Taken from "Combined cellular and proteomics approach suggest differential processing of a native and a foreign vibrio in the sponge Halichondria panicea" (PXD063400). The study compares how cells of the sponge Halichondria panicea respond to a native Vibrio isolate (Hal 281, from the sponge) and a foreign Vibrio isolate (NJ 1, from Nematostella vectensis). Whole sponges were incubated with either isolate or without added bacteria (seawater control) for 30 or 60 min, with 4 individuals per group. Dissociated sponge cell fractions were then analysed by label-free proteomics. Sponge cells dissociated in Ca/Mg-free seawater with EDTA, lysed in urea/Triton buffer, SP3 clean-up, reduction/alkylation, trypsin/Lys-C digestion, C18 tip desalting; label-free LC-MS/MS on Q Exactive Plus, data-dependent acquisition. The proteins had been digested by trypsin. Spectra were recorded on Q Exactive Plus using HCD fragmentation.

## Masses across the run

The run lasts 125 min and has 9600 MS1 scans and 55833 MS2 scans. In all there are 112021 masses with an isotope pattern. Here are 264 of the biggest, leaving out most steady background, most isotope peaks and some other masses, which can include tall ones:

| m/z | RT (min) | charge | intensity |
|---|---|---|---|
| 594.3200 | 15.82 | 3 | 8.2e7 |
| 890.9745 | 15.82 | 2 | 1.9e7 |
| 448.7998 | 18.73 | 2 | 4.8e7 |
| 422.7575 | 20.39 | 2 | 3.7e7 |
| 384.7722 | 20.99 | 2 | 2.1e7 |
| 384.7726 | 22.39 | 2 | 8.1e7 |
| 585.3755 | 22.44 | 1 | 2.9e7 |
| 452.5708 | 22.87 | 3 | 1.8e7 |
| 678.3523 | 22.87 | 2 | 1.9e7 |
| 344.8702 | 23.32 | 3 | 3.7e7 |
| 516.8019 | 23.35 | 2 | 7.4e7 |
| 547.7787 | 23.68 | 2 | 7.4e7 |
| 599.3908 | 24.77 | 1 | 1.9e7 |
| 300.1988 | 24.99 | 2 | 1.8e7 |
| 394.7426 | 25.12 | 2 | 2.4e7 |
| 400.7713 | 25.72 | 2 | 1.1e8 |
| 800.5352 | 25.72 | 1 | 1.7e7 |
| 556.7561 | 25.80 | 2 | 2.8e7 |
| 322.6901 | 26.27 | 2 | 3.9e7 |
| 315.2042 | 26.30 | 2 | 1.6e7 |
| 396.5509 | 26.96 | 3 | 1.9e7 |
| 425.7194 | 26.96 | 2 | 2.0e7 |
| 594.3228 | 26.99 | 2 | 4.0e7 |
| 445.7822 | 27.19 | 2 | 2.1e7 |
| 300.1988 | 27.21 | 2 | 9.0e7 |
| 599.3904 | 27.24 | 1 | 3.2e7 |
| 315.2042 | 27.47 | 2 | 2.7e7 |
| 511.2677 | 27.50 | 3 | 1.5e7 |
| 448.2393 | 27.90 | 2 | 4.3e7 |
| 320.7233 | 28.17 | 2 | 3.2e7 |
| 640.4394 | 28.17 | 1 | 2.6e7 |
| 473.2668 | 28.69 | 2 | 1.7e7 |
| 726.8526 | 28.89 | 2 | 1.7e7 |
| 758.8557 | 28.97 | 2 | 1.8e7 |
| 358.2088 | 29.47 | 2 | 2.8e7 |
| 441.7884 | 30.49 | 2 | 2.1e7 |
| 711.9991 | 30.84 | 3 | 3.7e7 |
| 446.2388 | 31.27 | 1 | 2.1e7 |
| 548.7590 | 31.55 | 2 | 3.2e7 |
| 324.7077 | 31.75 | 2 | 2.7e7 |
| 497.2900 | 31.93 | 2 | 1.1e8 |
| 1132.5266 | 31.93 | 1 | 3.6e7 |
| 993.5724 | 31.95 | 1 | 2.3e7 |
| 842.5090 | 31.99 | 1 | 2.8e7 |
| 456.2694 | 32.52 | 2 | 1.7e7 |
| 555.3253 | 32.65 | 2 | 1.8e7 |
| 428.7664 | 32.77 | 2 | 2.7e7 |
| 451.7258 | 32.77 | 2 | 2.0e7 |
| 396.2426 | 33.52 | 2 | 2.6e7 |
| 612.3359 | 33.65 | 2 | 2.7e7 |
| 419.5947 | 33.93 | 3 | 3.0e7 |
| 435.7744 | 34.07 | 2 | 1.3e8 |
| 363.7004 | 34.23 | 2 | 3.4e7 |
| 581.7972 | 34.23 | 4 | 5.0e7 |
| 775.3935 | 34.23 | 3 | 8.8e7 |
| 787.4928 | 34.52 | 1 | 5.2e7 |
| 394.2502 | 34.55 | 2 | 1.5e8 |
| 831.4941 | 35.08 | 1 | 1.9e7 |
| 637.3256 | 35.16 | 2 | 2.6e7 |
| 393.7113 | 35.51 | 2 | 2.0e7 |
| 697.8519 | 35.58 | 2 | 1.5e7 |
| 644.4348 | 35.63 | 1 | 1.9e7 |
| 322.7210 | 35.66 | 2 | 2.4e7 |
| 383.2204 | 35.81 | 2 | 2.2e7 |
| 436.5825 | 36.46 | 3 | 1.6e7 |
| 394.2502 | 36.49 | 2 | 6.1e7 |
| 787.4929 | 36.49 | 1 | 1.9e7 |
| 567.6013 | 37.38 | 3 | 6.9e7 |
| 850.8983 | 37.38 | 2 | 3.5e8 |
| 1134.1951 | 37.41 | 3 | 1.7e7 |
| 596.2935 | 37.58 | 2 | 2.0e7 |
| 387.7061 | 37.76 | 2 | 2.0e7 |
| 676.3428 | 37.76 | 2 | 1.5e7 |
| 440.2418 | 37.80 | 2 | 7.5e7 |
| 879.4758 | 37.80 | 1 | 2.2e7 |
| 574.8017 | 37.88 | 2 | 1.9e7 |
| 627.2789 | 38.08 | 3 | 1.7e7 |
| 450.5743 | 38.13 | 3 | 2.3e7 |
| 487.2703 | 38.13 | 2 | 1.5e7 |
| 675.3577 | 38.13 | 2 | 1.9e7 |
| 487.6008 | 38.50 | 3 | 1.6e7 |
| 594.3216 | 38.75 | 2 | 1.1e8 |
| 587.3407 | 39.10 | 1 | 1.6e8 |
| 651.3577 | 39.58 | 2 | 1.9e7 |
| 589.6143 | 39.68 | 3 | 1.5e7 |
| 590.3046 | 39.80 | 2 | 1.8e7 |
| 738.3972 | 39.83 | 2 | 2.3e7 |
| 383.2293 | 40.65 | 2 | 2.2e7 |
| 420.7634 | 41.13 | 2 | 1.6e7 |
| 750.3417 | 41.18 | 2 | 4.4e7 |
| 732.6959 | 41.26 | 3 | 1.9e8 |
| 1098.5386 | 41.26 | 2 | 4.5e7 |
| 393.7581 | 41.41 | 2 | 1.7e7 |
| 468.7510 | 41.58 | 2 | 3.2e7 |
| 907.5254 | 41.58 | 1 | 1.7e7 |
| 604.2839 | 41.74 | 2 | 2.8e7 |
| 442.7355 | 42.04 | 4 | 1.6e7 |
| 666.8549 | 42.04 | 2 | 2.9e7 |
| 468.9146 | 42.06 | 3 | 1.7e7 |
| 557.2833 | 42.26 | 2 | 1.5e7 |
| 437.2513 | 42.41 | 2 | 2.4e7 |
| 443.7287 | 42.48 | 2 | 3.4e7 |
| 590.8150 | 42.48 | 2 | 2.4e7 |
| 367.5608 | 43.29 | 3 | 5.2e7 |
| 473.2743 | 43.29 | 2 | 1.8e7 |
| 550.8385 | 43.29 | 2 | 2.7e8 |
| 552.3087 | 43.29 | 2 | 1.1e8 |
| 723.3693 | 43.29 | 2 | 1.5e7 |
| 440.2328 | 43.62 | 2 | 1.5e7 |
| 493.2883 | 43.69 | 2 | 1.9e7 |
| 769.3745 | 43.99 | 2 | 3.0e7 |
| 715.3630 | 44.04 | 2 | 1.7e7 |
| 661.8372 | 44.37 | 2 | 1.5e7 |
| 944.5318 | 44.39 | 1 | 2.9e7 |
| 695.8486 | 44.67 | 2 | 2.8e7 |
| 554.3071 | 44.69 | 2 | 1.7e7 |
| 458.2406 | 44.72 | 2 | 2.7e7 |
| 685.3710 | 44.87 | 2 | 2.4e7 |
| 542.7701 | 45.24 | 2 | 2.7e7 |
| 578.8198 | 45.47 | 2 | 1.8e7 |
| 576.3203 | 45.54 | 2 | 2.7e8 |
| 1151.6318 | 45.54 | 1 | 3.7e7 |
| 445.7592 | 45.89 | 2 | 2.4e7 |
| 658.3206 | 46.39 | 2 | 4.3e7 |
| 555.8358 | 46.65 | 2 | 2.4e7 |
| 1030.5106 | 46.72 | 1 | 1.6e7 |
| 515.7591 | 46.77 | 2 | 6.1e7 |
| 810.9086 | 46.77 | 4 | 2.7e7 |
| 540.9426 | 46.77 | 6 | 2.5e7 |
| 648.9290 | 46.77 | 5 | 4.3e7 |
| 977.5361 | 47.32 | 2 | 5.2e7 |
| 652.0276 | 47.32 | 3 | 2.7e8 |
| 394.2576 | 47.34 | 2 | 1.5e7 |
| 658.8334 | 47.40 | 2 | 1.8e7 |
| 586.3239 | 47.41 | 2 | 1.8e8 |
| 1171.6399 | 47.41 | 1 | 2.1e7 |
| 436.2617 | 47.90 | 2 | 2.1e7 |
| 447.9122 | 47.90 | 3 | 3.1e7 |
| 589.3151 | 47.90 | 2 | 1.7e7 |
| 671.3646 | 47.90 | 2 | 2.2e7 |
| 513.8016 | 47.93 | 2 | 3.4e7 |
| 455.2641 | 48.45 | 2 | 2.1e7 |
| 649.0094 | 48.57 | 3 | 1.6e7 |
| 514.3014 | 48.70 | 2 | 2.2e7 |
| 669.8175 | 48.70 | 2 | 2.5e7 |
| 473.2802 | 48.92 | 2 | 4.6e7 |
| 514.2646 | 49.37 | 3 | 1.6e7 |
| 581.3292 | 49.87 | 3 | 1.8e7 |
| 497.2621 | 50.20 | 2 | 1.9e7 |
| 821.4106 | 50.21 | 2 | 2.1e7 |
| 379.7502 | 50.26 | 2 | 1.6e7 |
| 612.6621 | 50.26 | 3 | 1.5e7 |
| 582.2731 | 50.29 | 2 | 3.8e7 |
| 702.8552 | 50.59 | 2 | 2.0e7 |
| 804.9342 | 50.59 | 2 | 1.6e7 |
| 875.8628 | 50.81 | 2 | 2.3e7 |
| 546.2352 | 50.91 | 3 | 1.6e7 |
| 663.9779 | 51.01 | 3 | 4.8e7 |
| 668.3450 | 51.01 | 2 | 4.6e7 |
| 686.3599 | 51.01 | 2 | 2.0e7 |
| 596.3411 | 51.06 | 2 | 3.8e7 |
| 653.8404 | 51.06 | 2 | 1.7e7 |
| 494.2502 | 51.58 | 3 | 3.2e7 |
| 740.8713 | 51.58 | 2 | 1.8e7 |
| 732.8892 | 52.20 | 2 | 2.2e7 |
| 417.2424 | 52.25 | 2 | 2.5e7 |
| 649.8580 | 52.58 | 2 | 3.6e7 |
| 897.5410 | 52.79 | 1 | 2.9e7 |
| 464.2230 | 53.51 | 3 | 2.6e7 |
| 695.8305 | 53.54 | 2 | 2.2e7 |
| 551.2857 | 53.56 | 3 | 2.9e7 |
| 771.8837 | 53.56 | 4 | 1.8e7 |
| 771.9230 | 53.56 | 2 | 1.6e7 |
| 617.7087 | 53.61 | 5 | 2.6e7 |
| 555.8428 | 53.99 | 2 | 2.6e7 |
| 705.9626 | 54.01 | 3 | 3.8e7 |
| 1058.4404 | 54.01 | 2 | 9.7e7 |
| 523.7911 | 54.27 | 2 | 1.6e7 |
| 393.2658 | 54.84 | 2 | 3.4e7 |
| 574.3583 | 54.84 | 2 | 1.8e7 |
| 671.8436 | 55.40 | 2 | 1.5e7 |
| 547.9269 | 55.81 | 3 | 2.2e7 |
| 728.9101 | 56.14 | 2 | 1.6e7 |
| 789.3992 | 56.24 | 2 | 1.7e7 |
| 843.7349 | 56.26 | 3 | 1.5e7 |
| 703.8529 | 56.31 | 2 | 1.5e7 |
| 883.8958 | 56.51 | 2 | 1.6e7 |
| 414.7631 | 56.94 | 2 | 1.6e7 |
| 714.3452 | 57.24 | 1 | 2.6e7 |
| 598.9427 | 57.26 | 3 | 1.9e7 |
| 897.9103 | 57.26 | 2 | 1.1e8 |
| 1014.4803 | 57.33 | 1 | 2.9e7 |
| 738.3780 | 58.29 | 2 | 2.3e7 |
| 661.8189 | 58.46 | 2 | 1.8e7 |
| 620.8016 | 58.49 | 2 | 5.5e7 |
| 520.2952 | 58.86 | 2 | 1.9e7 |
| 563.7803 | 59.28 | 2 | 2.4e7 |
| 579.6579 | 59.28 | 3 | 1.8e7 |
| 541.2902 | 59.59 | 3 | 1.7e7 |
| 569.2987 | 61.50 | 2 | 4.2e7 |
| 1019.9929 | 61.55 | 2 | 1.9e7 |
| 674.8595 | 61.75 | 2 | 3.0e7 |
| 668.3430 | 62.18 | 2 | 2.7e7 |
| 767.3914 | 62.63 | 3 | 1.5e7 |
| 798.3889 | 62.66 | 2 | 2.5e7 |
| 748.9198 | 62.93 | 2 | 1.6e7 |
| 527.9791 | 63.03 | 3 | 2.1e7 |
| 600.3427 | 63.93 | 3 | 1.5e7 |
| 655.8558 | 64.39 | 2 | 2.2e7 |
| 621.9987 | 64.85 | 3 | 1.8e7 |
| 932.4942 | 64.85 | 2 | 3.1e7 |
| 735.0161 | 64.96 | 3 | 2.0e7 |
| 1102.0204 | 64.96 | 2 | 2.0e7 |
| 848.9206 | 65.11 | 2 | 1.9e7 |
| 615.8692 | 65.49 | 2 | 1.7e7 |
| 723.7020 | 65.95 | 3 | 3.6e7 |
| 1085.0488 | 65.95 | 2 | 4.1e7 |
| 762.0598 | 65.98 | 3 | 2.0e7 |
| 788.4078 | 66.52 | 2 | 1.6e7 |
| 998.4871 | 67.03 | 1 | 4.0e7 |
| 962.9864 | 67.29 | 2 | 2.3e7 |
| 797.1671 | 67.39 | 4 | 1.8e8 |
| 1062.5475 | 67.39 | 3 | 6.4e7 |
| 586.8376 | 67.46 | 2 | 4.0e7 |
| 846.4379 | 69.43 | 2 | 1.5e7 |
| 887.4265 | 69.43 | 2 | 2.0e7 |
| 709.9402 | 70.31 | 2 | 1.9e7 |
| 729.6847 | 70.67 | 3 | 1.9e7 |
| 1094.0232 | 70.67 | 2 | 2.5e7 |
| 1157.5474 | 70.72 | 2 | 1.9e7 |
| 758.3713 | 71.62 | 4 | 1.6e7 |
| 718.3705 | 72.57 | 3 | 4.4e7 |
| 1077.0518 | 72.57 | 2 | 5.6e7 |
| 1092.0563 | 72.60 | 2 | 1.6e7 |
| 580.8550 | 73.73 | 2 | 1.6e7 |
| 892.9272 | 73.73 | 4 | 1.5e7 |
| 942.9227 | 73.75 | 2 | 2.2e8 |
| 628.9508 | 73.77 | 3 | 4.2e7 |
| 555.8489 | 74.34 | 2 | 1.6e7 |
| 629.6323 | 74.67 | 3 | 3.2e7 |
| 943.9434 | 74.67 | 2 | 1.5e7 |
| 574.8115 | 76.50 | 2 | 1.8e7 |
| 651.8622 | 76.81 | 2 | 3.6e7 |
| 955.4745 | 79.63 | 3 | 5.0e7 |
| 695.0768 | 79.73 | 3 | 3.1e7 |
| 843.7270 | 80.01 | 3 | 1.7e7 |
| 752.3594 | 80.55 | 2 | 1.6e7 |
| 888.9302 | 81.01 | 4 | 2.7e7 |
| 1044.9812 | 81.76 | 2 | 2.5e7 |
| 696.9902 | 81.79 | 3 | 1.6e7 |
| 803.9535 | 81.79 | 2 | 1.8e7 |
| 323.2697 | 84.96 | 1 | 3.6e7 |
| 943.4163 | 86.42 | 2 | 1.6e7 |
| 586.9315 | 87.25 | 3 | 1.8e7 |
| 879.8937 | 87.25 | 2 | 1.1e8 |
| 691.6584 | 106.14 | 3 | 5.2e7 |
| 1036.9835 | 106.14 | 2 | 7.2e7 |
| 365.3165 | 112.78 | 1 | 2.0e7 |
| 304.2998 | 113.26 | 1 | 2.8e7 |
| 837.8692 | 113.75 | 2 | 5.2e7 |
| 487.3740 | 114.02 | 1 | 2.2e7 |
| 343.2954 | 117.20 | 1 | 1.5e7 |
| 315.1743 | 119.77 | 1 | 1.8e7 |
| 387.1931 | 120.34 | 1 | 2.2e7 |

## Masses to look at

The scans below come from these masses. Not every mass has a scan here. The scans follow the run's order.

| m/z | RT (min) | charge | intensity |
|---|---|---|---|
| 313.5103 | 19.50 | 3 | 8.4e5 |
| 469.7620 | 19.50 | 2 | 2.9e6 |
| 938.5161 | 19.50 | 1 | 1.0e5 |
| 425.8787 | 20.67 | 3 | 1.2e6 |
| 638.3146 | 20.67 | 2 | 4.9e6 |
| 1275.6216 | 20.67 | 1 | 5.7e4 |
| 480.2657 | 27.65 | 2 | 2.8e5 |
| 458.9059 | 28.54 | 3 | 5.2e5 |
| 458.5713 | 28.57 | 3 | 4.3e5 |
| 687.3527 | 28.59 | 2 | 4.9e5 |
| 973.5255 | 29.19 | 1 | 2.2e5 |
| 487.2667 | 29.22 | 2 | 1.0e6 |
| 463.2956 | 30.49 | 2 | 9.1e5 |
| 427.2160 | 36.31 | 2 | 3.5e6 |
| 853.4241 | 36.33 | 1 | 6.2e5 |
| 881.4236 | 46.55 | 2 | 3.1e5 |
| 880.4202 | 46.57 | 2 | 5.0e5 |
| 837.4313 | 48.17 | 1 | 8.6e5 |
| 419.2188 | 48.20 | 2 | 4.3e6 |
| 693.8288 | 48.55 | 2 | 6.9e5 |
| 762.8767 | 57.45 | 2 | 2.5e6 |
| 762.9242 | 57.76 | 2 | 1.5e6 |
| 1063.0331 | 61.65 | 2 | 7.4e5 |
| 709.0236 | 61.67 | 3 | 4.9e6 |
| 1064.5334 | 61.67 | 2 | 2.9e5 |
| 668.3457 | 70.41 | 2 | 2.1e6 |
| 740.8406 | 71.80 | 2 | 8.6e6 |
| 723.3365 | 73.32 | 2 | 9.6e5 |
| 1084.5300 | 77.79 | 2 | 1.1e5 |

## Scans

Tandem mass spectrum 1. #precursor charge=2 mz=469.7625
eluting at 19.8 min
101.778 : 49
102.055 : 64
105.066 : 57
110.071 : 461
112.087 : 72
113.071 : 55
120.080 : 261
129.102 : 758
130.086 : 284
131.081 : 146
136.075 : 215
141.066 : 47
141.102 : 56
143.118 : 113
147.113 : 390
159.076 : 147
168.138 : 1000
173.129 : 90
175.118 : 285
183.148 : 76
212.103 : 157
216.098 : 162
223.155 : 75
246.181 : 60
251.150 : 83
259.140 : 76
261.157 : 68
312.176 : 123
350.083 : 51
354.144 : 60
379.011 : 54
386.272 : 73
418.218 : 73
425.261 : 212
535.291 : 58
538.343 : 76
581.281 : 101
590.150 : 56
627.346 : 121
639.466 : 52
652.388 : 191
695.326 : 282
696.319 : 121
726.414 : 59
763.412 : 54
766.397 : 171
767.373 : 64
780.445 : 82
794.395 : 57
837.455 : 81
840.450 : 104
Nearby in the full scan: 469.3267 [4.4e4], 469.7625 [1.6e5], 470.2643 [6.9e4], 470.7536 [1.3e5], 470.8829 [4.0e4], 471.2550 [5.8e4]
Best hit: TGGANILHR
Est. probability: 99%
Annotation:
ion	m/z
imm(H)	110.071
y1+	175.118
y3+	425.261
y5+	652.388
b3+	216.098
b2+	159.076
a2+	131.081
y2+	312.176
b7+	627.346
y7+	780.445
y4+	538.343
imm(R-NH3)	112.087
y7-NH3+	763.412
b2-H2O+	141.066

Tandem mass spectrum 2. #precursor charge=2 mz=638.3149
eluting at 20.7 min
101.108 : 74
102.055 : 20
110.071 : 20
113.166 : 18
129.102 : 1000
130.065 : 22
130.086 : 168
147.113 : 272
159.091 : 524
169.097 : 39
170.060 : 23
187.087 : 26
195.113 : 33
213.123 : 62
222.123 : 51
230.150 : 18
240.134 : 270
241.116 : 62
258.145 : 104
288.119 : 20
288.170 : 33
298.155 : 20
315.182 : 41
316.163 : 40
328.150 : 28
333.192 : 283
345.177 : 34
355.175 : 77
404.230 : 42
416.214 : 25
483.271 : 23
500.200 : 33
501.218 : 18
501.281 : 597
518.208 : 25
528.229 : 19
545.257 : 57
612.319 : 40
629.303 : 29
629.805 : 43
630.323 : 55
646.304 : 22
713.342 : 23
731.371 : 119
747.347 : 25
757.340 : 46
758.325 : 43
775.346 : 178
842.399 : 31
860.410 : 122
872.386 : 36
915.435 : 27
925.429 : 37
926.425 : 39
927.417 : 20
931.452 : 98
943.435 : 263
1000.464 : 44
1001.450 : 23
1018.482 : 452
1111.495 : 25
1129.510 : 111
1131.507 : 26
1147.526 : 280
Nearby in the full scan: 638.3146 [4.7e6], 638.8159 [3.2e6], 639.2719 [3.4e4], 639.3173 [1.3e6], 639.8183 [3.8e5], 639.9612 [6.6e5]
Best hit: KESAETEPAWK
Est. probability: 99%
Annotation:
ion	m/z
y1-H2O+	129.102
y4+	501.281
imm(W)	159.091
y9+	1018.482
y2+	333.192
y10+	1147.526
y1+	147.113
b2-H2O+	240.134
b9+	943.435
b7+	775.346
y1-NH3+	130.086
y7+	860.410
y6+	731.371
b10+	1129.510
b2+	258.145
y8+	931.452
internal PAW	355.175
a1+	101.108
b2-NH3+	241.116
b5+	545.257
y5+	630.323
b7-H2O+	757.340
y9-H2O+	1000.464
b7-NH3+	758.325
precursor-NH3++	629.805
y3+	404.230
y2-H2O+	315.182
y2-NH3+	316.163
y5-H2O+	612.319
internal PA	169.097
b9-H2O+ iso1	926.425
b9-H2O+	925.429
b3+	345.177
y7-H2O+	842.399
precursor-H2O++	629.303
b3-NH3+	328.150
a9+	915.435
b4+	416.214
b10-H2O+	1111.495
a7+	747.347
y9-NH3+	1001.450
y4-H2O+	483.271
b6+	646.304
internal ESA	288.119
imm(E)	102.055
b5-NH3+	528.229
a2+	230.150

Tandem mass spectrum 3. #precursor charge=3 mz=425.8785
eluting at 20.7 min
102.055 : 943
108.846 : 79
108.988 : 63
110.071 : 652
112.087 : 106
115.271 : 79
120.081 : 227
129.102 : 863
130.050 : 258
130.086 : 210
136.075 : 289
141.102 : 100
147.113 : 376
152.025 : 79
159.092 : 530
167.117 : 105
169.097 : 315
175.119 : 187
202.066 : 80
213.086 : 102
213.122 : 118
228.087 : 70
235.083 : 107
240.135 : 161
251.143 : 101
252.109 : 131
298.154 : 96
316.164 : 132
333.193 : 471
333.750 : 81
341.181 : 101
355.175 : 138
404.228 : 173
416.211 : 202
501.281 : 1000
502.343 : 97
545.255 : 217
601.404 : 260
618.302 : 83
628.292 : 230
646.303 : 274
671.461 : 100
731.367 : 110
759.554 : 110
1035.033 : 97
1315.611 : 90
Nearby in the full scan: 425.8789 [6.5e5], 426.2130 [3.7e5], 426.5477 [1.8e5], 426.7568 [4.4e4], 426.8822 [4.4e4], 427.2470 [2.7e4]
The same neutral mass as scan 2, at another charge and at about the same time. The peaks in common include that scan's b4+, b5+, b6+, y1+, y2+, y3+, y4+ and y6+.
Best hit: KESAETEPAWK
Est. probability: 99%
Annotation:
ion	m/z
y4+	501.281
imm(E)	102.055
y1-H2O+	129.102
imm(W)	159.092
y2+	333.193
y1+	147.113
internal PA	169.097
b6+	646.303
b6-H2O+	628.292
b5+	545.255
y1-NH3+	130.086
b4+	416.211
y3+	404.228
b2-H2O+	240.135
internal PAW	355.175
y2-NH3+	316.164
y6+	731.367
y4++	251.143
internal PA-CO	141.102

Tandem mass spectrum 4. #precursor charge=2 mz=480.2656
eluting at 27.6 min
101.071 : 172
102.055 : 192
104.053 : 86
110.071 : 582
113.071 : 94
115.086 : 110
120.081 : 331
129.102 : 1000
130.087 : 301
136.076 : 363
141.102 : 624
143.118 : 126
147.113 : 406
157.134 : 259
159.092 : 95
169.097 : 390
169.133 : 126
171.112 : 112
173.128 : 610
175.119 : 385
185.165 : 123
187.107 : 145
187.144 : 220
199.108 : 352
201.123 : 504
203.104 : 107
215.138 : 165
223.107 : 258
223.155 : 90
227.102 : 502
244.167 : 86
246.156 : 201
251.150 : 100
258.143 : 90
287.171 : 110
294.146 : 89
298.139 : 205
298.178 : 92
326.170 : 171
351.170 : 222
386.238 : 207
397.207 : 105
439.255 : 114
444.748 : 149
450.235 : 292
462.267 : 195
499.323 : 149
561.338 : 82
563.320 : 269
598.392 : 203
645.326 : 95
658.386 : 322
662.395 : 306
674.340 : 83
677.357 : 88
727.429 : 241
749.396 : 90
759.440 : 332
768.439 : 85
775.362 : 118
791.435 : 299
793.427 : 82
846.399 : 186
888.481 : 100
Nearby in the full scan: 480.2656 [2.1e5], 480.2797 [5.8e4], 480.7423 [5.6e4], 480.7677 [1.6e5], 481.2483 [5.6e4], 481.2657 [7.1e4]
Best hit: APEVIVGM(+15.99)K
Est. probability: 99%
Annotation:
ion	m/z
y1-H2O+	129.102
a2+	141.102
y1+	147.113
b2+	169.097
y6+	662.395
y1-NH3+	130.087
y7+	791.435
y4+	450.235
y5+	563.320
y7-CH4SO+	727.429
y3+	351.170
y4-CH4SO+	386.238
b3+	298.139
y6-CH4SO+	598.392
imm(E)	102.055
internal PEV	326.170
y8++	444.748
y5-CH4SO+	499.323
internal PEVI	439.255
y3-CH4SO+	287.171
b4+	397.207
y8+	888.481
y2+	294.146
imm(M)	104.053

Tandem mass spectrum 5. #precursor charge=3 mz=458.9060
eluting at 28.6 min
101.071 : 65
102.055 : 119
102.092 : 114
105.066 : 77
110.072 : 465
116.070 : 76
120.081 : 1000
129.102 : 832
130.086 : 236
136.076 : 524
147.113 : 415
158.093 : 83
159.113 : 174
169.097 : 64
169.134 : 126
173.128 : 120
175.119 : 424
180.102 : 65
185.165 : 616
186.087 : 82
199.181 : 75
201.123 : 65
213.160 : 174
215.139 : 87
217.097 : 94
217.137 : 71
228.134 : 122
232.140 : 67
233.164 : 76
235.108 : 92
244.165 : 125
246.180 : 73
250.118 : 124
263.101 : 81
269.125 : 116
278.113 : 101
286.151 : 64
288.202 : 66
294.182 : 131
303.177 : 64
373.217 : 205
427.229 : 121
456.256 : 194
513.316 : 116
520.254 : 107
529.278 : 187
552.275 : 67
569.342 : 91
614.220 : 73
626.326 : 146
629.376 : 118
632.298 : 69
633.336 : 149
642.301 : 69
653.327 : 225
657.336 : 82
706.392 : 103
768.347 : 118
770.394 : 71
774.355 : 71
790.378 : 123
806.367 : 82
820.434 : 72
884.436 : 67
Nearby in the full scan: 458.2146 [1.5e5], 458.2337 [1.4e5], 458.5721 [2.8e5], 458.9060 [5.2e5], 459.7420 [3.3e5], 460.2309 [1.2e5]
Best hit: VLNYNHLM(+15.99)PTR isolated at M+1
Est. probability: 99%
Annotation:
ion	m/z
a2+	185.165
imm(Y)	136.076
imm(H)	110.072
y1+	175.119
y3+	373.217
y4-CH4SO+	456.256
b2+	213.160
y5+	633.336
y4+	520.254
y6-CH4SO+	706.392
y5-CH4SO+	569.342
y1-NH3+	158.093
y7-CH4SO+	820.434
y6+	770.394
y7+	884.436

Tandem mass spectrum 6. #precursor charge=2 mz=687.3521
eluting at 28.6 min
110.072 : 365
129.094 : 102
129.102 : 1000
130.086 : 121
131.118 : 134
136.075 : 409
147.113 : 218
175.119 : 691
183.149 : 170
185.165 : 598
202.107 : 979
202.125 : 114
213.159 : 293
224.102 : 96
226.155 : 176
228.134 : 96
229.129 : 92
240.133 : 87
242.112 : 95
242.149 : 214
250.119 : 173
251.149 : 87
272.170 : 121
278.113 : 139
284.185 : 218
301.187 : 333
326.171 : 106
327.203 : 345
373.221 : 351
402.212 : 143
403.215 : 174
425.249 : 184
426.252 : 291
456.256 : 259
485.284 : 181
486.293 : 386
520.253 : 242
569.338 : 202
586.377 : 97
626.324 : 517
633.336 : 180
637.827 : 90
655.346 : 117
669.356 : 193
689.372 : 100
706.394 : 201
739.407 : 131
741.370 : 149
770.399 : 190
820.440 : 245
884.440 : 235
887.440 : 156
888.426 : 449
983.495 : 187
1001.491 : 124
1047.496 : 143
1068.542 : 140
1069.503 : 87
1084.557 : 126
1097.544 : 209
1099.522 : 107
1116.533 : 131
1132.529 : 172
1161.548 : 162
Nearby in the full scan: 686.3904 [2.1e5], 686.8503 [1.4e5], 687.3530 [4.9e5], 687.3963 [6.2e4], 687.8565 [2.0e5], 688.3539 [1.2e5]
Best hit: VLNYNHLM(+15.99)PTR
Est. probability: 99%
Annotation:
ion	m/z
y1+	175.119
a2+	185.165
imm(Y)	136.075
imm(H)	110.072
y3+	373.221
b3+	327.203
b2+	213.159
y4-CH4SO+	456.256
y7-CH4SO+	820.440
y4+	520.253
y7+	884.440
y9-CH4SO+	1097.544
y5-CH4SO+	569.338
y6+	770.399
b8-H2O+	983.495
y5+	633.336
y9+	1161.548
b6+	741.370
y8+	1047.496
b8+	1001.491
y10++	637.827

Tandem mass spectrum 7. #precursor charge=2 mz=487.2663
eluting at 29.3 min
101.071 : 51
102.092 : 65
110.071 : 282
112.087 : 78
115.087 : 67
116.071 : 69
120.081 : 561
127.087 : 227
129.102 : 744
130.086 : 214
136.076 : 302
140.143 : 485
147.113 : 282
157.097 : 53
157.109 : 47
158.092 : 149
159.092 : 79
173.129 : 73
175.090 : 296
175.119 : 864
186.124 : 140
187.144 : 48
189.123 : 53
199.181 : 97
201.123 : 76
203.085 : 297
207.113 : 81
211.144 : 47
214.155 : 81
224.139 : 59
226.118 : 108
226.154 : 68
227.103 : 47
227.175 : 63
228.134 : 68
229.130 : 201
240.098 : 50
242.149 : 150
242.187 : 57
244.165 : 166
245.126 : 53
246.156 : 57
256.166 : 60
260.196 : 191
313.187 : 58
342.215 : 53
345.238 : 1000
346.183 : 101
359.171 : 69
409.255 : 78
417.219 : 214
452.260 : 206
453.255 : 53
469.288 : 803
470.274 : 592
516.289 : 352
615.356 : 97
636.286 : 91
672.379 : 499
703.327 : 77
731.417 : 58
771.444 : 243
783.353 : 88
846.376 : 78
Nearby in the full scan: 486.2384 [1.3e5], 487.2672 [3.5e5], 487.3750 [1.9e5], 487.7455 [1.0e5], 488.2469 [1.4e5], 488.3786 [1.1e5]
Best hit: AMVGVVAGGGR
Est. probability: 98%
Annotation:
ion	m/z
y1+	175.119
y8+	672.379
y6+	516.289
b2+	203.085
a2+	175.090
y9+	771.444
y5+	417.219
y1-NH3+	158.092
y4+	346.183
y7+	615.356
imm(R-NH3)	112.087
b4+	359.171
internal VAG	228.134
internal VGV	256.166
y1-H2O+	157.109

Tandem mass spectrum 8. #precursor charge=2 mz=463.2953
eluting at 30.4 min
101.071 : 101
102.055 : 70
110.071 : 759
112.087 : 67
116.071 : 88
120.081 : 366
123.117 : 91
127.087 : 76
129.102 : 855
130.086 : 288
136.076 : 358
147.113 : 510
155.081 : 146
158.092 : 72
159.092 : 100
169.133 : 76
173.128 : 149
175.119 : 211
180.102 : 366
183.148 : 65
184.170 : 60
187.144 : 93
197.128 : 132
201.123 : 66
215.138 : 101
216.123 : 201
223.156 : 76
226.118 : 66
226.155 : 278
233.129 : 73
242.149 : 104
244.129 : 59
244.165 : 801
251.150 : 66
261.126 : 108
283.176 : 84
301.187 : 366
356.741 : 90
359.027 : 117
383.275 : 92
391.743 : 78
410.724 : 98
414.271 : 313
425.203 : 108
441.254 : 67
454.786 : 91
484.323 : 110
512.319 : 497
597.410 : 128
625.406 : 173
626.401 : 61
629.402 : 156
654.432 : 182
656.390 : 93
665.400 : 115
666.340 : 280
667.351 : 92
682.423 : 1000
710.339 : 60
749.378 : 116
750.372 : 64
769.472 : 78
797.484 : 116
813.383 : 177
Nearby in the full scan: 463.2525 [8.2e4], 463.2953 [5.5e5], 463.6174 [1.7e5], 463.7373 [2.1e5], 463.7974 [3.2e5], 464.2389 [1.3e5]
Best hit: RLLELGPK
Est. probability: 99%
Annotation:
ion	m/z
b6+	682.423
y1-H2O+	129.102
y2+	244.165
y1+	147.113
b4+	512.319
y3+	301.187
y4+	414.271
y1-NH3+	130.086
y2-H2O+	226.155
a6+	654.432
b5+	625.406
a5+	597.410
b6-NH3+	665.400
a4+	484.323
y6+	656.390
b3+	383.275
precursor-NH3++	454.786
y3-H2O+	283.176
imm(E)	102.055
imm(R-NH3)	112.087

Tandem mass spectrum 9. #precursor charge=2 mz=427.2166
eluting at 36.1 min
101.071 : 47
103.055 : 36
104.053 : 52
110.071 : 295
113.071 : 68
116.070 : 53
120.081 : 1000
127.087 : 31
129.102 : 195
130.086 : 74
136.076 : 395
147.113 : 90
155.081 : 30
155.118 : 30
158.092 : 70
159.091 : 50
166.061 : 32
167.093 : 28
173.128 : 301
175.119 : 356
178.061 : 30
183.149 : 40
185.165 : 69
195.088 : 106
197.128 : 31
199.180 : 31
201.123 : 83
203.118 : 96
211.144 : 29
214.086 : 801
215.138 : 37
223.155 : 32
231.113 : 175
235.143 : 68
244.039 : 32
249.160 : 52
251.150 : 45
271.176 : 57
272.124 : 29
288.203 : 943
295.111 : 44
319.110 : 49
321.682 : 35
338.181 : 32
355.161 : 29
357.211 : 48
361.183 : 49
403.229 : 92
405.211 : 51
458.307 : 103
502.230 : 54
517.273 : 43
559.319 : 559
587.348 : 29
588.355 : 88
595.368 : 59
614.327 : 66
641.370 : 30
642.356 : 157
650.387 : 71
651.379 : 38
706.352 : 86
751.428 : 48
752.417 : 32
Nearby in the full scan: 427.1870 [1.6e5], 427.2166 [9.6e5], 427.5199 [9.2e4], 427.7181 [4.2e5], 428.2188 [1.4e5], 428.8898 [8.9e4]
Best hit: FM(+15.99)GVDIR
Est. probability: 99%
Annotation:
ion	m/z
imm(F)	120.081
y2+	288.203
y5+	559.319
y1+	175.119
b2-CH4SO+	231.113
y6-CH4SO+	642.356
y3+	403.229
y6+	706.352
y1-NH3+	158.092
y2-NH3+	271.176
b5-CH4SO+	502.230
imm(M)	104.053
b2+	295.111
internal GVD	272.124

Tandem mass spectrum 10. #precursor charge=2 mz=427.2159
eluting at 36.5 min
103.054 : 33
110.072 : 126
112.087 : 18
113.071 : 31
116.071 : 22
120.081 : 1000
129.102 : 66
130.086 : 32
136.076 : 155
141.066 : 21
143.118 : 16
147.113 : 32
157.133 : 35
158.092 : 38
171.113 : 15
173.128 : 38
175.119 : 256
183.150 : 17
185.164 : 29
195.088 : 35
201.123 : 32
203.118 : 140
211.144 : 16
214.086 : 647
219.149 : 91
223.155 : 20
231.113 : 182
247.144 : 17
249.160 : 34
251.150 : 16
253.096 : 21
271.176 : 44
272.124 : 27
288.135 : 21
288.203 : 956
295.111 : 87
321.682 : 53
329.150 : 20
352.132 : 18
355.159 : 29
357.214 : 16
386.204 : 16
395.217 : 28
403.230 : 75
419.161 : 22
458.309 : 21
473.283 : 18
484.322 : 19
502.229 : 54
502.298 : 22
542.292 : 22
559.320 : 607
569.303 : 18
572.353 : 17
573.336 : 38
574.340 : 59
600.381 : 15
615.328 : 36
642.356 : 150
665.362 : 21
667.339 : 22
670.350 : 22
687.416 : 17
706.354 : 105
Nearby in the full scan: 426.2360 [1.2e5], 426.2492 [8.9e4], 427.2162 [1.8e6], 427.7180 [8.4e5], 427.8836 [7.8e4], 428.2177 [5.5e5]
Same precursor as scan 9 and at about the same time. The peaks in common include that scan's b2+, y1+, y2+, y3+, y5+ and y6+.
Best hit: FM(+15.99)GVDIR
Est. probability: 99%
Annotation:
ion	m/z
imm(F)	120.081
y2+	288.203
y5+	559.320
y1+	175.119
b2-CH4SO+	231.113
y6-CH4SO+	642.356
y6+	706.354
b2+	295.111
y3+	403.230
b5-CH4SO+	502.229
y2-NH3+	271.176
y1-NH3+	158.092
precursor-CH4SO++	395.217
internal GVD	272.124
y4+	502.298
internal M(+15.99)GVD	419.161
y5-NH3+	542.292
b3-CH4SO+	288.135
imm(R-NH3)	112.087
b3+	352.132
y3-NH3+	386.204

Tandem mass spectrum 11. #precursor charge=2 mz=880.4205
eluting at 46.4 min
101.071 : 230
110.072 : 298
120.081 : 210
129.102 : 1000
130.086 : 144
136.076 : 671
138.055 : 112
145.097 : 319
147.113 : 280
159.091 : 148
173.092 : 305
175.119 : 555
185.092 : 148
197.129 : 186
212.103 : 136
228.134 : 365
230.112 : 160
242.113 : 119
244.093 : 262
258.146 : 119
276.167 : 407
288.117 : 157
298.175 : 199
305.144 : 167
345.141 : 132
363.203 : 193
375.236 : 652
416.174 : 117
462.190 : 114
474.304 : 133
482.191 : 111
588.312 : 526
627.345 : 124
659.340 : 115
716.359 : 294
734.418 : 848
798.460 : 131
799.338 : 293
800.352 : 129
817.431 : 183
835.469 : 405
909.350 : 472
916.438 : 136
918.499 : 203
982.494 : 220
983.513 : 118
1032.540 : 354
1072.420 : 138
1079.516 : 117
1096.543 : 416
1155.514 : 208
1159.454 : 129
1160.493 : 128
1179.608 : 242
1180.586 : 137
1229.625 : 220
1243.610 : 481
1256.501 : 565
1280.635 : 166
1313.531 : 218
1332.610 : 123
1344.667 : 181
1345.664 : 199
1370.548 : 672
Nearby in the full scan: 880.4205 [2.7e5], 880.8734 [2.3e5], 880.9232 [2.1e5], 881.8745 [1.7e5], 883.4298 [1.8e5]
Best hit: TADQTFNM(+15.99)TPYVVTR
Est. probability: 99%
Annotation:
ion	m/z
y6+	734.418
imm(Y)	136.076
y3+	375.236
y1+	175.119
y10+	1243.610
y9+	1096.543
y2+	276.167
y7+	835.469
a2+	145.097
b2+	173.092
imm(Q)	101.071
y8+	982.494
imm(F)	120.081
y8-CH4SO+	918.499
y11+ iso1	1345.664
y11+	1344.667
b3+	288.117
y4+	474.304
internal DQT	345.141
y9-NH3+	1079.516
b4+	416.174

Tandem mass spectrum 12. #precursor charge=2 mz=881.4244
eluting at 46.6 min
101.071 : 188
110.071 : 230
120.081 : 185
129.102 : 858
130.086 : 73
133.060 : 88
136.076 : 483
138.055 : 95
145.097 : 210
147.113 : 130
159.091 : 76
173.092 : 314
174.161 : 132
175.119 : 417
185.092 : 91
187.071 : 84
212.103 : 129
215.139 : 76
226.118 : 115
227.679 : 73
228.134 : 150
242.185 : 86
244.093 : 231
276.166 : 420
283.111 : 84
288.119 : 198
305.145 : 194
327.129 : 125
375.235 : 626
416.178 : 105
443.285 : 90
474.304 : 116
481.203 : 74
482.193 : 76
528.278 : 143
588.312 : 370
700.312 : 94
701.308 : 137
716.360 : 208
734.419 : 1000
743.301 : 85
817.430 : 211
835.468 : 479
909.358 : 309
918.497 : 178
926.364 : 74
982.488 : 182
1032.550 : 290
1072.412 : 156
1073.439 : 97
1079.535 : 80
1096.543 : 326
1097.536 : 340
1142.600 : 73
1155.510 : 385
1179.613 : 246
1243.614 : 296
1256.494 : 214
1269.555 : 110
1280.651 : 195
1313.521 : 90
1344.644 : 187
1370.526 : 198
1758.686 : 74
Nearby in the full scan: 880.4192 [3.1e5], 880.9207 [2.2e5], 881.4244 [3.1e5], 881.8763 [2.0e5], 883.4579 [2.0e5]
Best hit: TADQTFNM(+15.99)TPYVVTR isolated at M+2
Est. probability: 99%
Annotation:
ion	m/z
y6+	734.419
y3+	375.235
imm(Y)	136.076
y7+	835.468
y2+	276.166
y1+	175.119
y9+	1096.543
b2+	173.092
y10+	1243.614
y9-CH4SO+	1032.550
y10-CH4SO+	1179.613
internal DQ	244.093
a2+	145.097
b3+	288.119
imm(Q)	101.071
imm(F)	120.081
y4+	474.304
b4+	416.178
internal AD	187.071

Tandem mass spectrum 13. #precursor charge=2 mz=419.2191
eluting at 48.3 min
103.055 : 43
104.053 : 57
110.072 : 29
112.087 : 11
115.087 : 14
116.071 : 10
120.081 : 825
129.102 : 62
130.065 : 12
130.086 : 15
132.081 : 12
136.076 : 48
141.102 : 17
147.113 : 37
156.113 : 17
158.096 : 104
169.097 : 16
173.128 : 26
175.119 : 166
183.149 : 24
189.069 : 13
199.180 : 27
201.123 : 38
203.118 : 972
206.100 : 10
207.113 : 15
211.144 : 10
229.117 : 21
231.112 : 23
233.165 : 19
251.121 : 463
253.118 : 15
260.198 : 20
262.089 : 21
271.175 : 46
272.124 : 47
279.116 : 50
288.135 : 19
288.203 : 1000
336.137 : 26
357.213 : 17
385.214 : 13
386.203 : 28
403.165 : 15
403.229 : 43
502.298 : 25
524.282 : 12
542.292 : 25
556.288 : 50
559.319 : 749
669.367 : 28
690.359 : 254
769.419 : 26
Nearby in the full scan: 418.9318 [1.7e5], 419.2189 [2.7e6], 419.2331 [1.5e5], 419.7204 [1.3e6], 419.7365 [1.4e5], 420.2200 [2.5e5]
Relative to scan 10, the neutral mass is about 15.99 Da lighter. Shared peaks include that scan's y1+, y2+, y3+, y4+ and y5+. Moved by the same mass: scan 10's b2+ to 279.116, b3+ to 336.137, y6+ to 690.359.
Best hit: FMGVDIR
Est. probability: 99%
Annotation:
ion	m/z
y2+	288.203
imm(F)	120.081
y5+	559.319
a2+	251.121
y6+	690.359
y1+	175.119
imm(M)	104.053
b2+	279.116
internal GVD	272.124
y2-NH3+	271.175
y3+	403.229
internal DI-CO	201.123
y3-NH3+	386.203
b3+	336.137
y4+	502.298
y5-NH3+	542.292
internal DI	229.117
internal MGV	288.135
internal MGVD	403.165
internal MG	189.069
imm(R-NH3)	112.087

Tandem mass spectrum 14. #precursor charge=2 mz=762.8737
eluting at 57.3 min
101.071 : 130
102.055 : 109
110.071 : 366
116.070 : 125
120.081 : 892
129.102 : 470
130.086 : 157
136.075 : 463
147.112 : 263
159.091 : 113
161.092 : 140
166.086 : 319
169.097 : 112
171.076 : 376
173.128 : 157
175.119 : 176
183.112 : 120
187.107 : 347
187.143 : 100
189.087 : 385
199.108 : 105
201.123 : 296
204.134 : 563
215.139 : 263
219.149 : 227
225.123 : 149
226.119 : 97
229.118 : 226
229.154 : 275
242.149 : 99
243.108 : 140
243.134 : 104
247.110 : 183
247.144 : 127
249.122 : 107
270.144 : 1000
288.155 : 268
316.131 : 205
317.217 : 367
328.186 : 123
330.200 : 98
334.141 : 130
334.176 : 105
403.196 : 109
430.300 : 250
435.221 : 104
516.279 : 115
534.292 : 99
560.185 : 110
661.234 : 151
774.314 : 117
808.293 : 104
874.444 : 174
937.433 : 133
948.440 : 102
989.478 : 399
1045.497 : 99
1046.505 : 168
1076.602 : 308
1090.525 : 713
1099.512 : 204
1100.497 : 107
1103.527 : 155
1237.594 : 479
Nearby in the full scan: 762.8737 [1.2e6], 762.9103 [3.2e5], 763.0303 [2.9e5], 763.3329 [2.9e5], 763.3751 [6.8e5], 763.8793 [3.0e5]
Best hit: STVFTDDDDVIIGK
Est. probability: 99%
Annotation:
ion	m/z
b3-H2O+	270.144
imm(F)	120.081
y10+	1090.525
y2+	204.134
y11+	1237.594
y1-H2O+	129.102
y9+	989.478
b2+	189.087
b2-H2O+	171.076
y3+	317.217
y2-NH3+	187.107
internal TV	201.123
b3+	288.155
y1+	147.112
y4+	430.300
internal VF-CO	219.149
y8+	874.444
y1-NH3+	130.086
internal TV-CO	173.128
a2+	161.092
internal VF	247.144
internal DVI	328.186
internal TV-H2O	183.112
internal FT	249.122
b4+	435.221

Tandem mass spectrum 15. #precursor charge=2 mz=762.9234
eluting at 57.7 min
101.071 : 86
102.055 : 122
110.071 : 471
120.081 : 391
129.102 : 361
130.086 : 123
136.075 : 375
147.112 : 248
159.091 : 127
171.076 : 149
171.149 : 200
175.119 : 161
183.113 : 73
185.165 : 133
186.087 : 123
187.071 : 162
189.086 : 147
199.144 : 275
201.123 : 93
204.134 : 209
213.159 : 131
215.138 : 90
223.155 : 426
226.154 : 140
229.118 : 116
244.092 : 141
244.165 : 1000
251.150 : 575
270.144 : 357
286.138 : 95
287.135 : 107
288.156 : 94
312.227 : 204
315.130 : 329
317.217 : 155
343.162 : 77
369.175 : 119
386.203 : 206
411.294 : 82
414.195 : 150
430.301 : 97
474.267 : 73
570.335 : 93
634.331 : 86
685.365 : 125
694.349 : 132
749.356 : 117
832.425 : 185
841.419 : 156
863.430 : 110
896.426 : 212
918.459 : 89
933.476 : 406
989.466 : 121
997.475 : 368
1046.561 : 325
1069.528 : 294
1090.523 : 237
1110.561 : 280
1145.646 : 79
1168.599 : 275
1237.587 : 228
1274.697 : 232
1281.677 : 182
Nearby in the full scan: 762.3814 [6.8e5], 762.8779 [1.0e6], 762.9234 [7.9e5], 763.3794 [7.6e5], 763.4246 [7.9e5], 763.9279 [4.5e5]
Best hit: no peptide assigned

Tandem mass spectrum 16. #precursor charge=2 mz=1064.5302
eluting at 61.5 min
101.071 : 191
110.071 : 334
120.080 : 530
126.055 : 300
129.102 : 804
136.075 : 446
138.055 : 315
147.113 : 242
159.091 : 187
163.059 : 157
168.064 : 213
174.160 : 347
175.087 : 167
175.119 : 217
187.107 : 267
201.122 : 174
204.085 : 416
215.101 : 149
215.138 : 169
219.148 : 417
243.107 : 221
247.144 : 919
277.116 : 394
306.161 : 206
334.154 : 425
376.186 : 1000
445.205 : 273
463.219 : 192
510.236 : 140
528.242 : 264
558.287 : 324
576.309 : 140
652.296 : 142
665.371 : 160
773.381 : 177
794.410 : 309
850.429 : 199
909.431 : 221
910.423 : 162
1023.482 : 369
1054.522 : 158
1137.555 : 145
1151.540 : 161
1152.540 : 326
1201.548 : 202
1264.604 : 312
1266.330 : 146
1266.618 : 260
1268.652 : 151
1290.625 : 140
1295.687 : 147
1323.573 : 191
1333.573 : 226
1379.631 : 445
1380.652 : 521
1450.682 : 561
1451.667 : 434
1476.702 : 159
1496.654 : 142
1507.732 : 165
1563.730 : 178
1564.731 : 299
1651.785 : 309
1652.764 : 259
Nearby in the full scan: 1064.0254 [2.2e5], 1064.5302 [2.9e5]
Best hit: VFEVSLADLQ(+0.98)NDEQSFRK isolated at M+2
Est. probability: 70%
Alternatives: VFEVSLADLQNDEQSFRK isolated at M+3 - 15%
Deamidation and a 13C precursor both add about 1 Da.
Annotation for the leading candidate:
ion	m/z
b3+	376.186
b2+	247.144
y1-H2O+	129.102
imm(F)	120.080
y11+	1380.652
y12+	1451.667
a2+	219.148
y8+	1023.482
y9+	1152.540
y6+	794.410
y14+	1651.785
y13+	1564.731
y1+	147.113
y7+	909.431
internal FEVS	463.219
imm(Q)	101.071
y5+	665.371
precursor-H2O++	1054.522

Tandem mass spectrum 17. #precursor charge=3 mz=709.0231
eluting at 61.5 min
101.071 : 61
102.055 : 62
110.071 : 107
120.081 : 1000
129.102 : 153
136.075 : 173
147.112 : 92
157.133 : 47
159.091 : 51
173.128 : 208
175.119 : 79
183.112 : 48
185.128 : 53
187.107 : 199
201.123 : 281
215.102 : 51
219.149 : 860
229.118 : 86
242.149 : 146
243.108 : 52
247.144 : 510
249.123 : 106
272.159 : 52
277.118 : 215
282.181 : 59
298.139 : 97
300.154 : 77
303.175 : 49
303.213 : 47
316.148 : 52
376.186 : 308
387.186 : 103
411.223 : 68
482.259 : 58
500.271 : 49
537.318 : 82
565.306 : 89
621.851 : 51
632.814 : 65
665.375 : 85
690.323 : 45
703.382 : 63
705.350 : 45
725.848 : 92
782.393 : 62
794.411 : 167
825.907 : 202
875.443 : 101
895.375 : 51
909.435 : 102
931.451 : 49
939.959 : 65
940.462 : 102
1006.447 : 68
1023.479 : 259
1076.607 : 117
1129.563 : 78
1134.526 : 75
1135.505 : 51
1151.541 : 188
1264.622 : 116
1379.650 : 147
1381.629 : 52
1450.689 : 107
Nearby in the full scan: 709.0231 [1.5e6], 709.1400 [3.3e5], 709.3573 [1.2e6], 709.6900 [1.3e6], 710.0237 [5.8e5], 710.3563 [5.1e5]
Best hit: VFEVSLADLQNDEQSFRK
Est. probability: 99%
Annotation:
ion	m/z
imm(F)	120.081
a2+	219.149
b2+	247.144
b3+	376.186
internal SL	201.123
y8+	1023.479
internal FE	277.118
internal SL-CO	173.128
y14++	825.907
internal VS	187.107
y9+	1151.541
y6+	794.411
y1-H2O+	129.102
y11+	1379.650
internal LQ	242.149
y10+	1264.622
y12+	1450.689
internal FE-CO	249.123
internal SLAD	387.186
y7+	909.435
y16++ iso1	940.462
y15++	875.443
internal EVS-H2O	298.139
y1+	147.112
y12++	725.848
internal EV	229.118
y5+	665.375
y4+	537.318
internal LAD	300.154
y9-NH3+	1134.526
y8-NH3+	1006.447
y16++	939.959
y10++	632.814
y13++	782.393
imm(E)	102.055
imm(Q)	101.071
internal LA	185.128
internal EVS	316.148
internal QN	243.108
internal SLA	272.159
y16-NH3++	931.451
internal SL-H2O	183.112
y2+	303.213
internal LA-CO	157.133
y11++	690.323

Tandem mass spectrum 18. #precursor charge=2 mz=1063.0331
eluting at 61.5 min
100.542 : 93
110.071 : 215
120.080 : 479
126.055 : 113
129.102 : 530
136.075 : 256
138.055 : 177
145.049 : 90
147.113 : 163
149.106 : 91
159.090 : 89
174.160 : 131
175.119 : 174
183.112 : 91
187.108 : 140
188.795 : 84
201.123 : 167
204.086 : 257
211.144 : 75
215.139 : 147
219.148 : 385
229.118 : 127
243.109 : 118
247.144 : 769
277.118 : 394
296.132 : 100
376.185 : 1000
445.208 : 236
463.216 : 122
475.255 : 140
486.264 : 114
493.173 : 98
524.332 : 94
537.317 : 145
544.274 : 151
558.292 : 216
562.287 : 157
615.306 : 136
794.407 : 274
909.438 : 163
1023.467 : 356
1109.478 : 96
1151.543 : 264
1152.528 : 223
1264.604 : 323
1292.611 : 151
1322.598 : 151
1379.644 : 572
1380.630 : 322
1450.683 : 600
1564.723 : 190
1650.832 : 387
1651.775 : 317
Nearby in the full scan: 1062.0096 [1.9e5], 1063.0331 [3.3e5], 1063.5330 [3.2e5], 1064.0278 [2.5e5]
Same neutral mass as scan 17, at another charge and at about the same time. Recurring here: that scan's y4+, y6+, y7+, y8+, y9+, y10+, y11+ and y12+.
Best hit: VFEVSLADLQNDEQSFRK
Est. probability: 99%
Annotation:
ion	m/z
b3+	376.185
b2+	247.144
y12+	1450.683
y11+	1379.644
y1-H2O+	129.102
imm(F)	120.080
internal FE	277.118
y14+	1650.832
a2+	219.148
y8+	1023.467
y10+	1264.604
y6+	794.407
y9+	1151.543
internal SL	201.123
y1+	147.113
y7+	909.438
b5+	562.287
b5-H2O+	544.274
y4+	537.317
b4+	475.255
internal VS	187.108
internal EV	229.118
internal FEVS	463.216
internal QN	243.109
internal SL-H2O	183.112

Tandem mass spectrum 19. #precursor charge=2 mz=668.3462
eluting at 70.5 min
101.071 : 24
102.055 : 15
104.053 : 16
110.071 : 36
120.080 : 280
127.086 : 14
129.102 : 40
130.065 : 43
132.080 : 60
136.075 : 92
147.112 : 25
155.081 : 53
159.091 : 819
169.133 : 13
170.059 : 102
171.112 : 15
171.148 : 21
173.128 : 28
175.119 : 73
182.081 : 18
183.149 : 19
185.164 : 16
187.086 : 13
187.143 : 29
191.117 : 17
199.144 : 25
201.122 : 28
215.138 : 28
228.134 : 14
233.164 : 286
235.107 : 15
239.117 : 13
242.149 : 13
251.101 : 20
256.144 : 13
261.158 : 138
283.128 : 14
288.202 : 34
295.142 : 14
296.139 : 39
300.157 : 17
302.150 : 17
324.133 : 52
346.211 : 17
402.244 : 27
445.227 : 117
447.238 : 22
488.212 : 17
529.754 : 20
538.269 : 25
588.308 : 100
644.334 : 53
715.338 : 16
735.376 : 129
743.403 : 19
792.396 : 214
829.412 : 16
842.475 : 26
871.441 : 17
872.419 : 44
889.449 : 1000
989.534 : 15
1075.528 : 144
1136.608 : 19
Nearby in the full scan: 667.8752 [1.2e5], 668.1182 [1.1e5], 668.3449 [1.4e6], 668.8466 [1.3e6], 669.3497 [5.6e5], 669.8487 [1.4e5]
Best hit: no confident match

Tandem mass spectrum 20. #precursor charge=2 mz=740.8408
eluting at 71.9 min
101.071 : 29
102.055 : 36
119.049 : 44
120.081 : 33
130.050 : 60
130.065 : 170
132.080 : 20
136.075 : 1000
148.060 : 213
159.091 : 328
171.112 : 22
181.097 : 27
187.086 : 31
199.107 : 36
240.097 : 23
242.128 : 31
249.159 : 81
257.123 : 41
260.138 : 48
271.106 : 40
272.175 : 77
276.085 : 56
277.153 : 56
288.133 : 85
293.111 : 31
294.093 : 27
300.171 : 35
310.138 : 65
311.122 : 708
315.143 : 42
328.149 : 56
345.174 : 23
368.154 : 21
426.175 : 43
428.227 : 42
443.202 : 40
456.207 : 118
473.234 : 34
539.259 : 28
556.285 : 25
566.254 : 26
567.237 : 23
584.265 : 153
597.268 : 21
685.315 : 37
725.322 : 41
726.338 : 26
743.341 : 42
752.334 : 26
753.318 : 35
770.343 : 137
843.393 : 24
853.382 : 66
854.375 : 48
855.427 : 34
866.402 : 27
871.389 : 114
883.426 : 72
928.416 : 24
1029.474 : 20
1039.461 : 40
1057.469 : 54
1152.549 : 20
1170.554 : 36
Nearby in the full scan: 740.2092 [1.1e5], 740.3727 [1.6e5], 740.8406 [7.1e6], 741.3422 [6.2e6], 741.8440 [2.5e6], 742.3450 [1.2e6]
Best hit: WTPTEQQWIYE
Est. probability: 99%
Annotation:
ion	m/z
imm(Y)	136.075
y2+	311.122
imm(W)	159.091
y1+	148.060
internal PTEQQ	584.265
internal PTEQQW	770.343
internal PTEQ	456.207
b7+	871.389
b2+	288.133
internal IY-CO	249.159
internal WI-CO	272.175
b7-H2O+	853.382
internal PTE-H2O	310.138
y1-H2O+	130.050
internal PTE	328.149
internal IY	277.153
b8+	1057.469
a2+	260.138
internal QW	315.143
internal QWI	428.227
b6-H2O+	725.322
internal QQ	257.123
b8-H2O+	1039.461
internal QQW	443.202
imm(E)	102.055
b9+	1170.554
internal TP	199.107
internal WI	300.171
y2-H2O+	293.111
imm(Q)	101.071
y6+	866.402
internal TP-H2O	181.097
internal QQWI	556.285
a7+	843.393
internal TP-CO	171.112
b5-H2O+	597.268
a8+	1029.474
b9-H2O+	1152.549

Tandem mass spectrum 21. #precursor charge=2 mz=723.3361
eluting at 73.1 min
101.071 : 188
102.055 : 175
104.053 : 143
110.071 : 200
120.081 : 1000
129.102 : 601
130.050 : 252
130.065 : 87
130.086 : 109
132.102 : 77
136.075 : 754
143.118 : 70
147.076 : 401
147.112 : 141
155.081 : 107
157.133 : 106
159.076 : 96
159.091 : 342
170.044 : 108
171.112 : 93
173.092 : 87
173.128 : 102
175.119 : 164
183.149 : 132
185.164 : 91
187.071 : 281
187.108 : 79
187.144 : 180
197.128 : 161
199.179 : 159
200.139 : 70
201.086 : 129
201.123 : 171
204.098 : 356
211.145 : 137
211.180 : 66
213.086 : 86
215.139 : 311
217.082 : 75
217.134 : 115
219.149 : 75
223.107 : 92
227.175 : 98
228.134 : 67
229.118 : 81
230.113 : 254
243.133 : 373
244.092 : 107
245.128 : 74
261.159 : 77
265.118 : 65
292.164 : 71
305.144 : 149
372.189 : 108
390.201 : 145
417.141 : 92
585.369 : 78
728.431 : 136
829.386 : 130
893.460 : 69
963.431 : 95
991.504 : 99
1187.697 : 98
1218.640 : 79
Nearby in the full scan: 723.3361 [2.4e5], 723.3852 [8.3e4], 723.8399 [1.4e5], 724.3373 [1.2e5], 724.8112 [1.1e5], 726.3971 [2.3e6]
Best hit: ELFVATEGMYTGQ
Est. probability: 60%
Annotation:
ion	m/z
imm(F)	120.081
imm(Y)	136.075
y1+	147.076
b2+	243.133
y2+	204.098
a2+	215.139
y2-NH3+	187.071
y1-NH3+	130.050
imm(Q)	101.071
a1+	102.055
y3+	305.144
b3+	390.201
imm(M)	104.053
b3-H2O+	372.189
internal AT-H2O	155.081
internal TG	159.076
internal VA	171.112
internal AT	173.092
internal LF	261.159
internal VA-CO	143.118
internal YT	265.118

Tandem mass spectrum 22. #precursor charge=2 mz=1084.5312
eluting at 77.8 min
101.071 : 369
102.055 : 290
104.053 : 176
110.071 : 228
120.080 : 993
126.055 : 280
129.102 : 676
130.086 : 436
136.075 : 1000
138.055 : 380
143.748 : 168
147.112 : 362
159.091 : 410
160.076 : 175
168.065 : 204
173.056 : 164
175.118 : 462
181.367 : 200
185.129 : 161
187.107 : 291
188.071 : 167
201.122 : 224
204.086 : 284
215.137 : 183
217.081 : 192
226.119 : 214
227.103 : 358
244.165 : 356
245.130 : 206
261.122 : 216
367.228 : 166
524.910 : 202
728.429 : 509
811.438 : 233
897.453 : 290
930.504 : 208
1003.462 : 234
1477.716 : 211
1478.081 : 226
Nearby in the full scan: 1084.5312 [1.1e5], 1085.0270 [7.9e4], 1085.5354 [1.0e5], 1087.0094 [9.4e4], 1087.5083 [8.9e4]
Best hit: no peptide assigned

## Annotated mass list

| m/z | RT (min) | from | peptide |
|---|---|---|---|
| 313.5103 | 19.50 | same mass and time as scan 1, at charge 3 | TGGANILHR |
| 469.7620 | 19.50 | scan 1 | TGGANILHR |
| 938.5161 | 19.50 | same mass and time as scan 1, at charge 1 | TGGANILHR |
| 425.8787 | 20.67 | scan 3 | KESAETEPAWK |
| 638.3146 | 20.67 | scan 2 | KESAETEPAWK |
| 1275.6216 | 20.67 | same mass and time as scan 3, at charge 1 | KESAETEPAWK |
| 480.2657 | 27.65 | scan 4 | APEVIVGM(+15.99)K |
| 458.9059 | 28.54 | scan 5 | VLNYNHLM(+15.99)PTR isolated at M+1 |
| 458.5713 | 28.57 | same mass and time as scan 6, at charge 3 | VLNYNHLM(+15.99)PTR |
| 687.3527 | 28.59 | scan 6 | VLNYNHLM(+15.99)PTR |
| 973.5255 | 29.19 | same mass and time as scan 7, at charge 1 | AMVGVVAGGGR |
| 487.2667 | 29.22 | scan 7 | AMVGVVAGGGR |
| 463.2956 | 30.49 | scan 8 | RLLELGPK |
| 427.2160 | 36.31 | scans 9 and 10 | FM(+15.99)GVDIR |
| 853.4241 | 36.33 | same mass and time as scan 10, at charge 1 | FM(+15.99)GVDIR |
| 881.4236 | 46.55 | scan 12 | TADQTFNM(+15.99)TPYVVTR isolated at M+2 |
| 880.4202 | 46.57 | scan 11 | TADQTFNM(+15.99)TPYVVTR |
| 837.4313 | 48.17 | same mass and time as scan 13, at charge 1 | FMGVDIR |
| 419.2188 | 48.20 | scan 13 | FMGVDIR |
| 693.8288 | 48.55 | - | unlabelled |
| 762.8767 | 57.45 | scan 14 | STVFTDDDDVIIGK |
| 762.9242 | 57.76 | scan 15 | unlabelled |
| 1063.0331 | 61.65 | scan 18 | VFEVSLADLQNDEQSFRK |
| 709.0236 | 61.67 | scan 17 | VFEVSLADLQNDEQSFRK |
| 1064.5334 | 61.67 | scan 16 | VFEVSLADLQ(+0.98)NDEQSFRK isolated at M+2 (uncertain) |
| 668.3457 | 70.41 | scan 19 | unlabelled |
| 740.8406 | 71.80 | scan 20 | WTPTEQQWIYE |
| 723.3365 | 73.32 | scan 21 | ELFVATEGMYTGQ (uncertain) |
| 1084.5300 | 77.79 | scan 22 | unlabelled |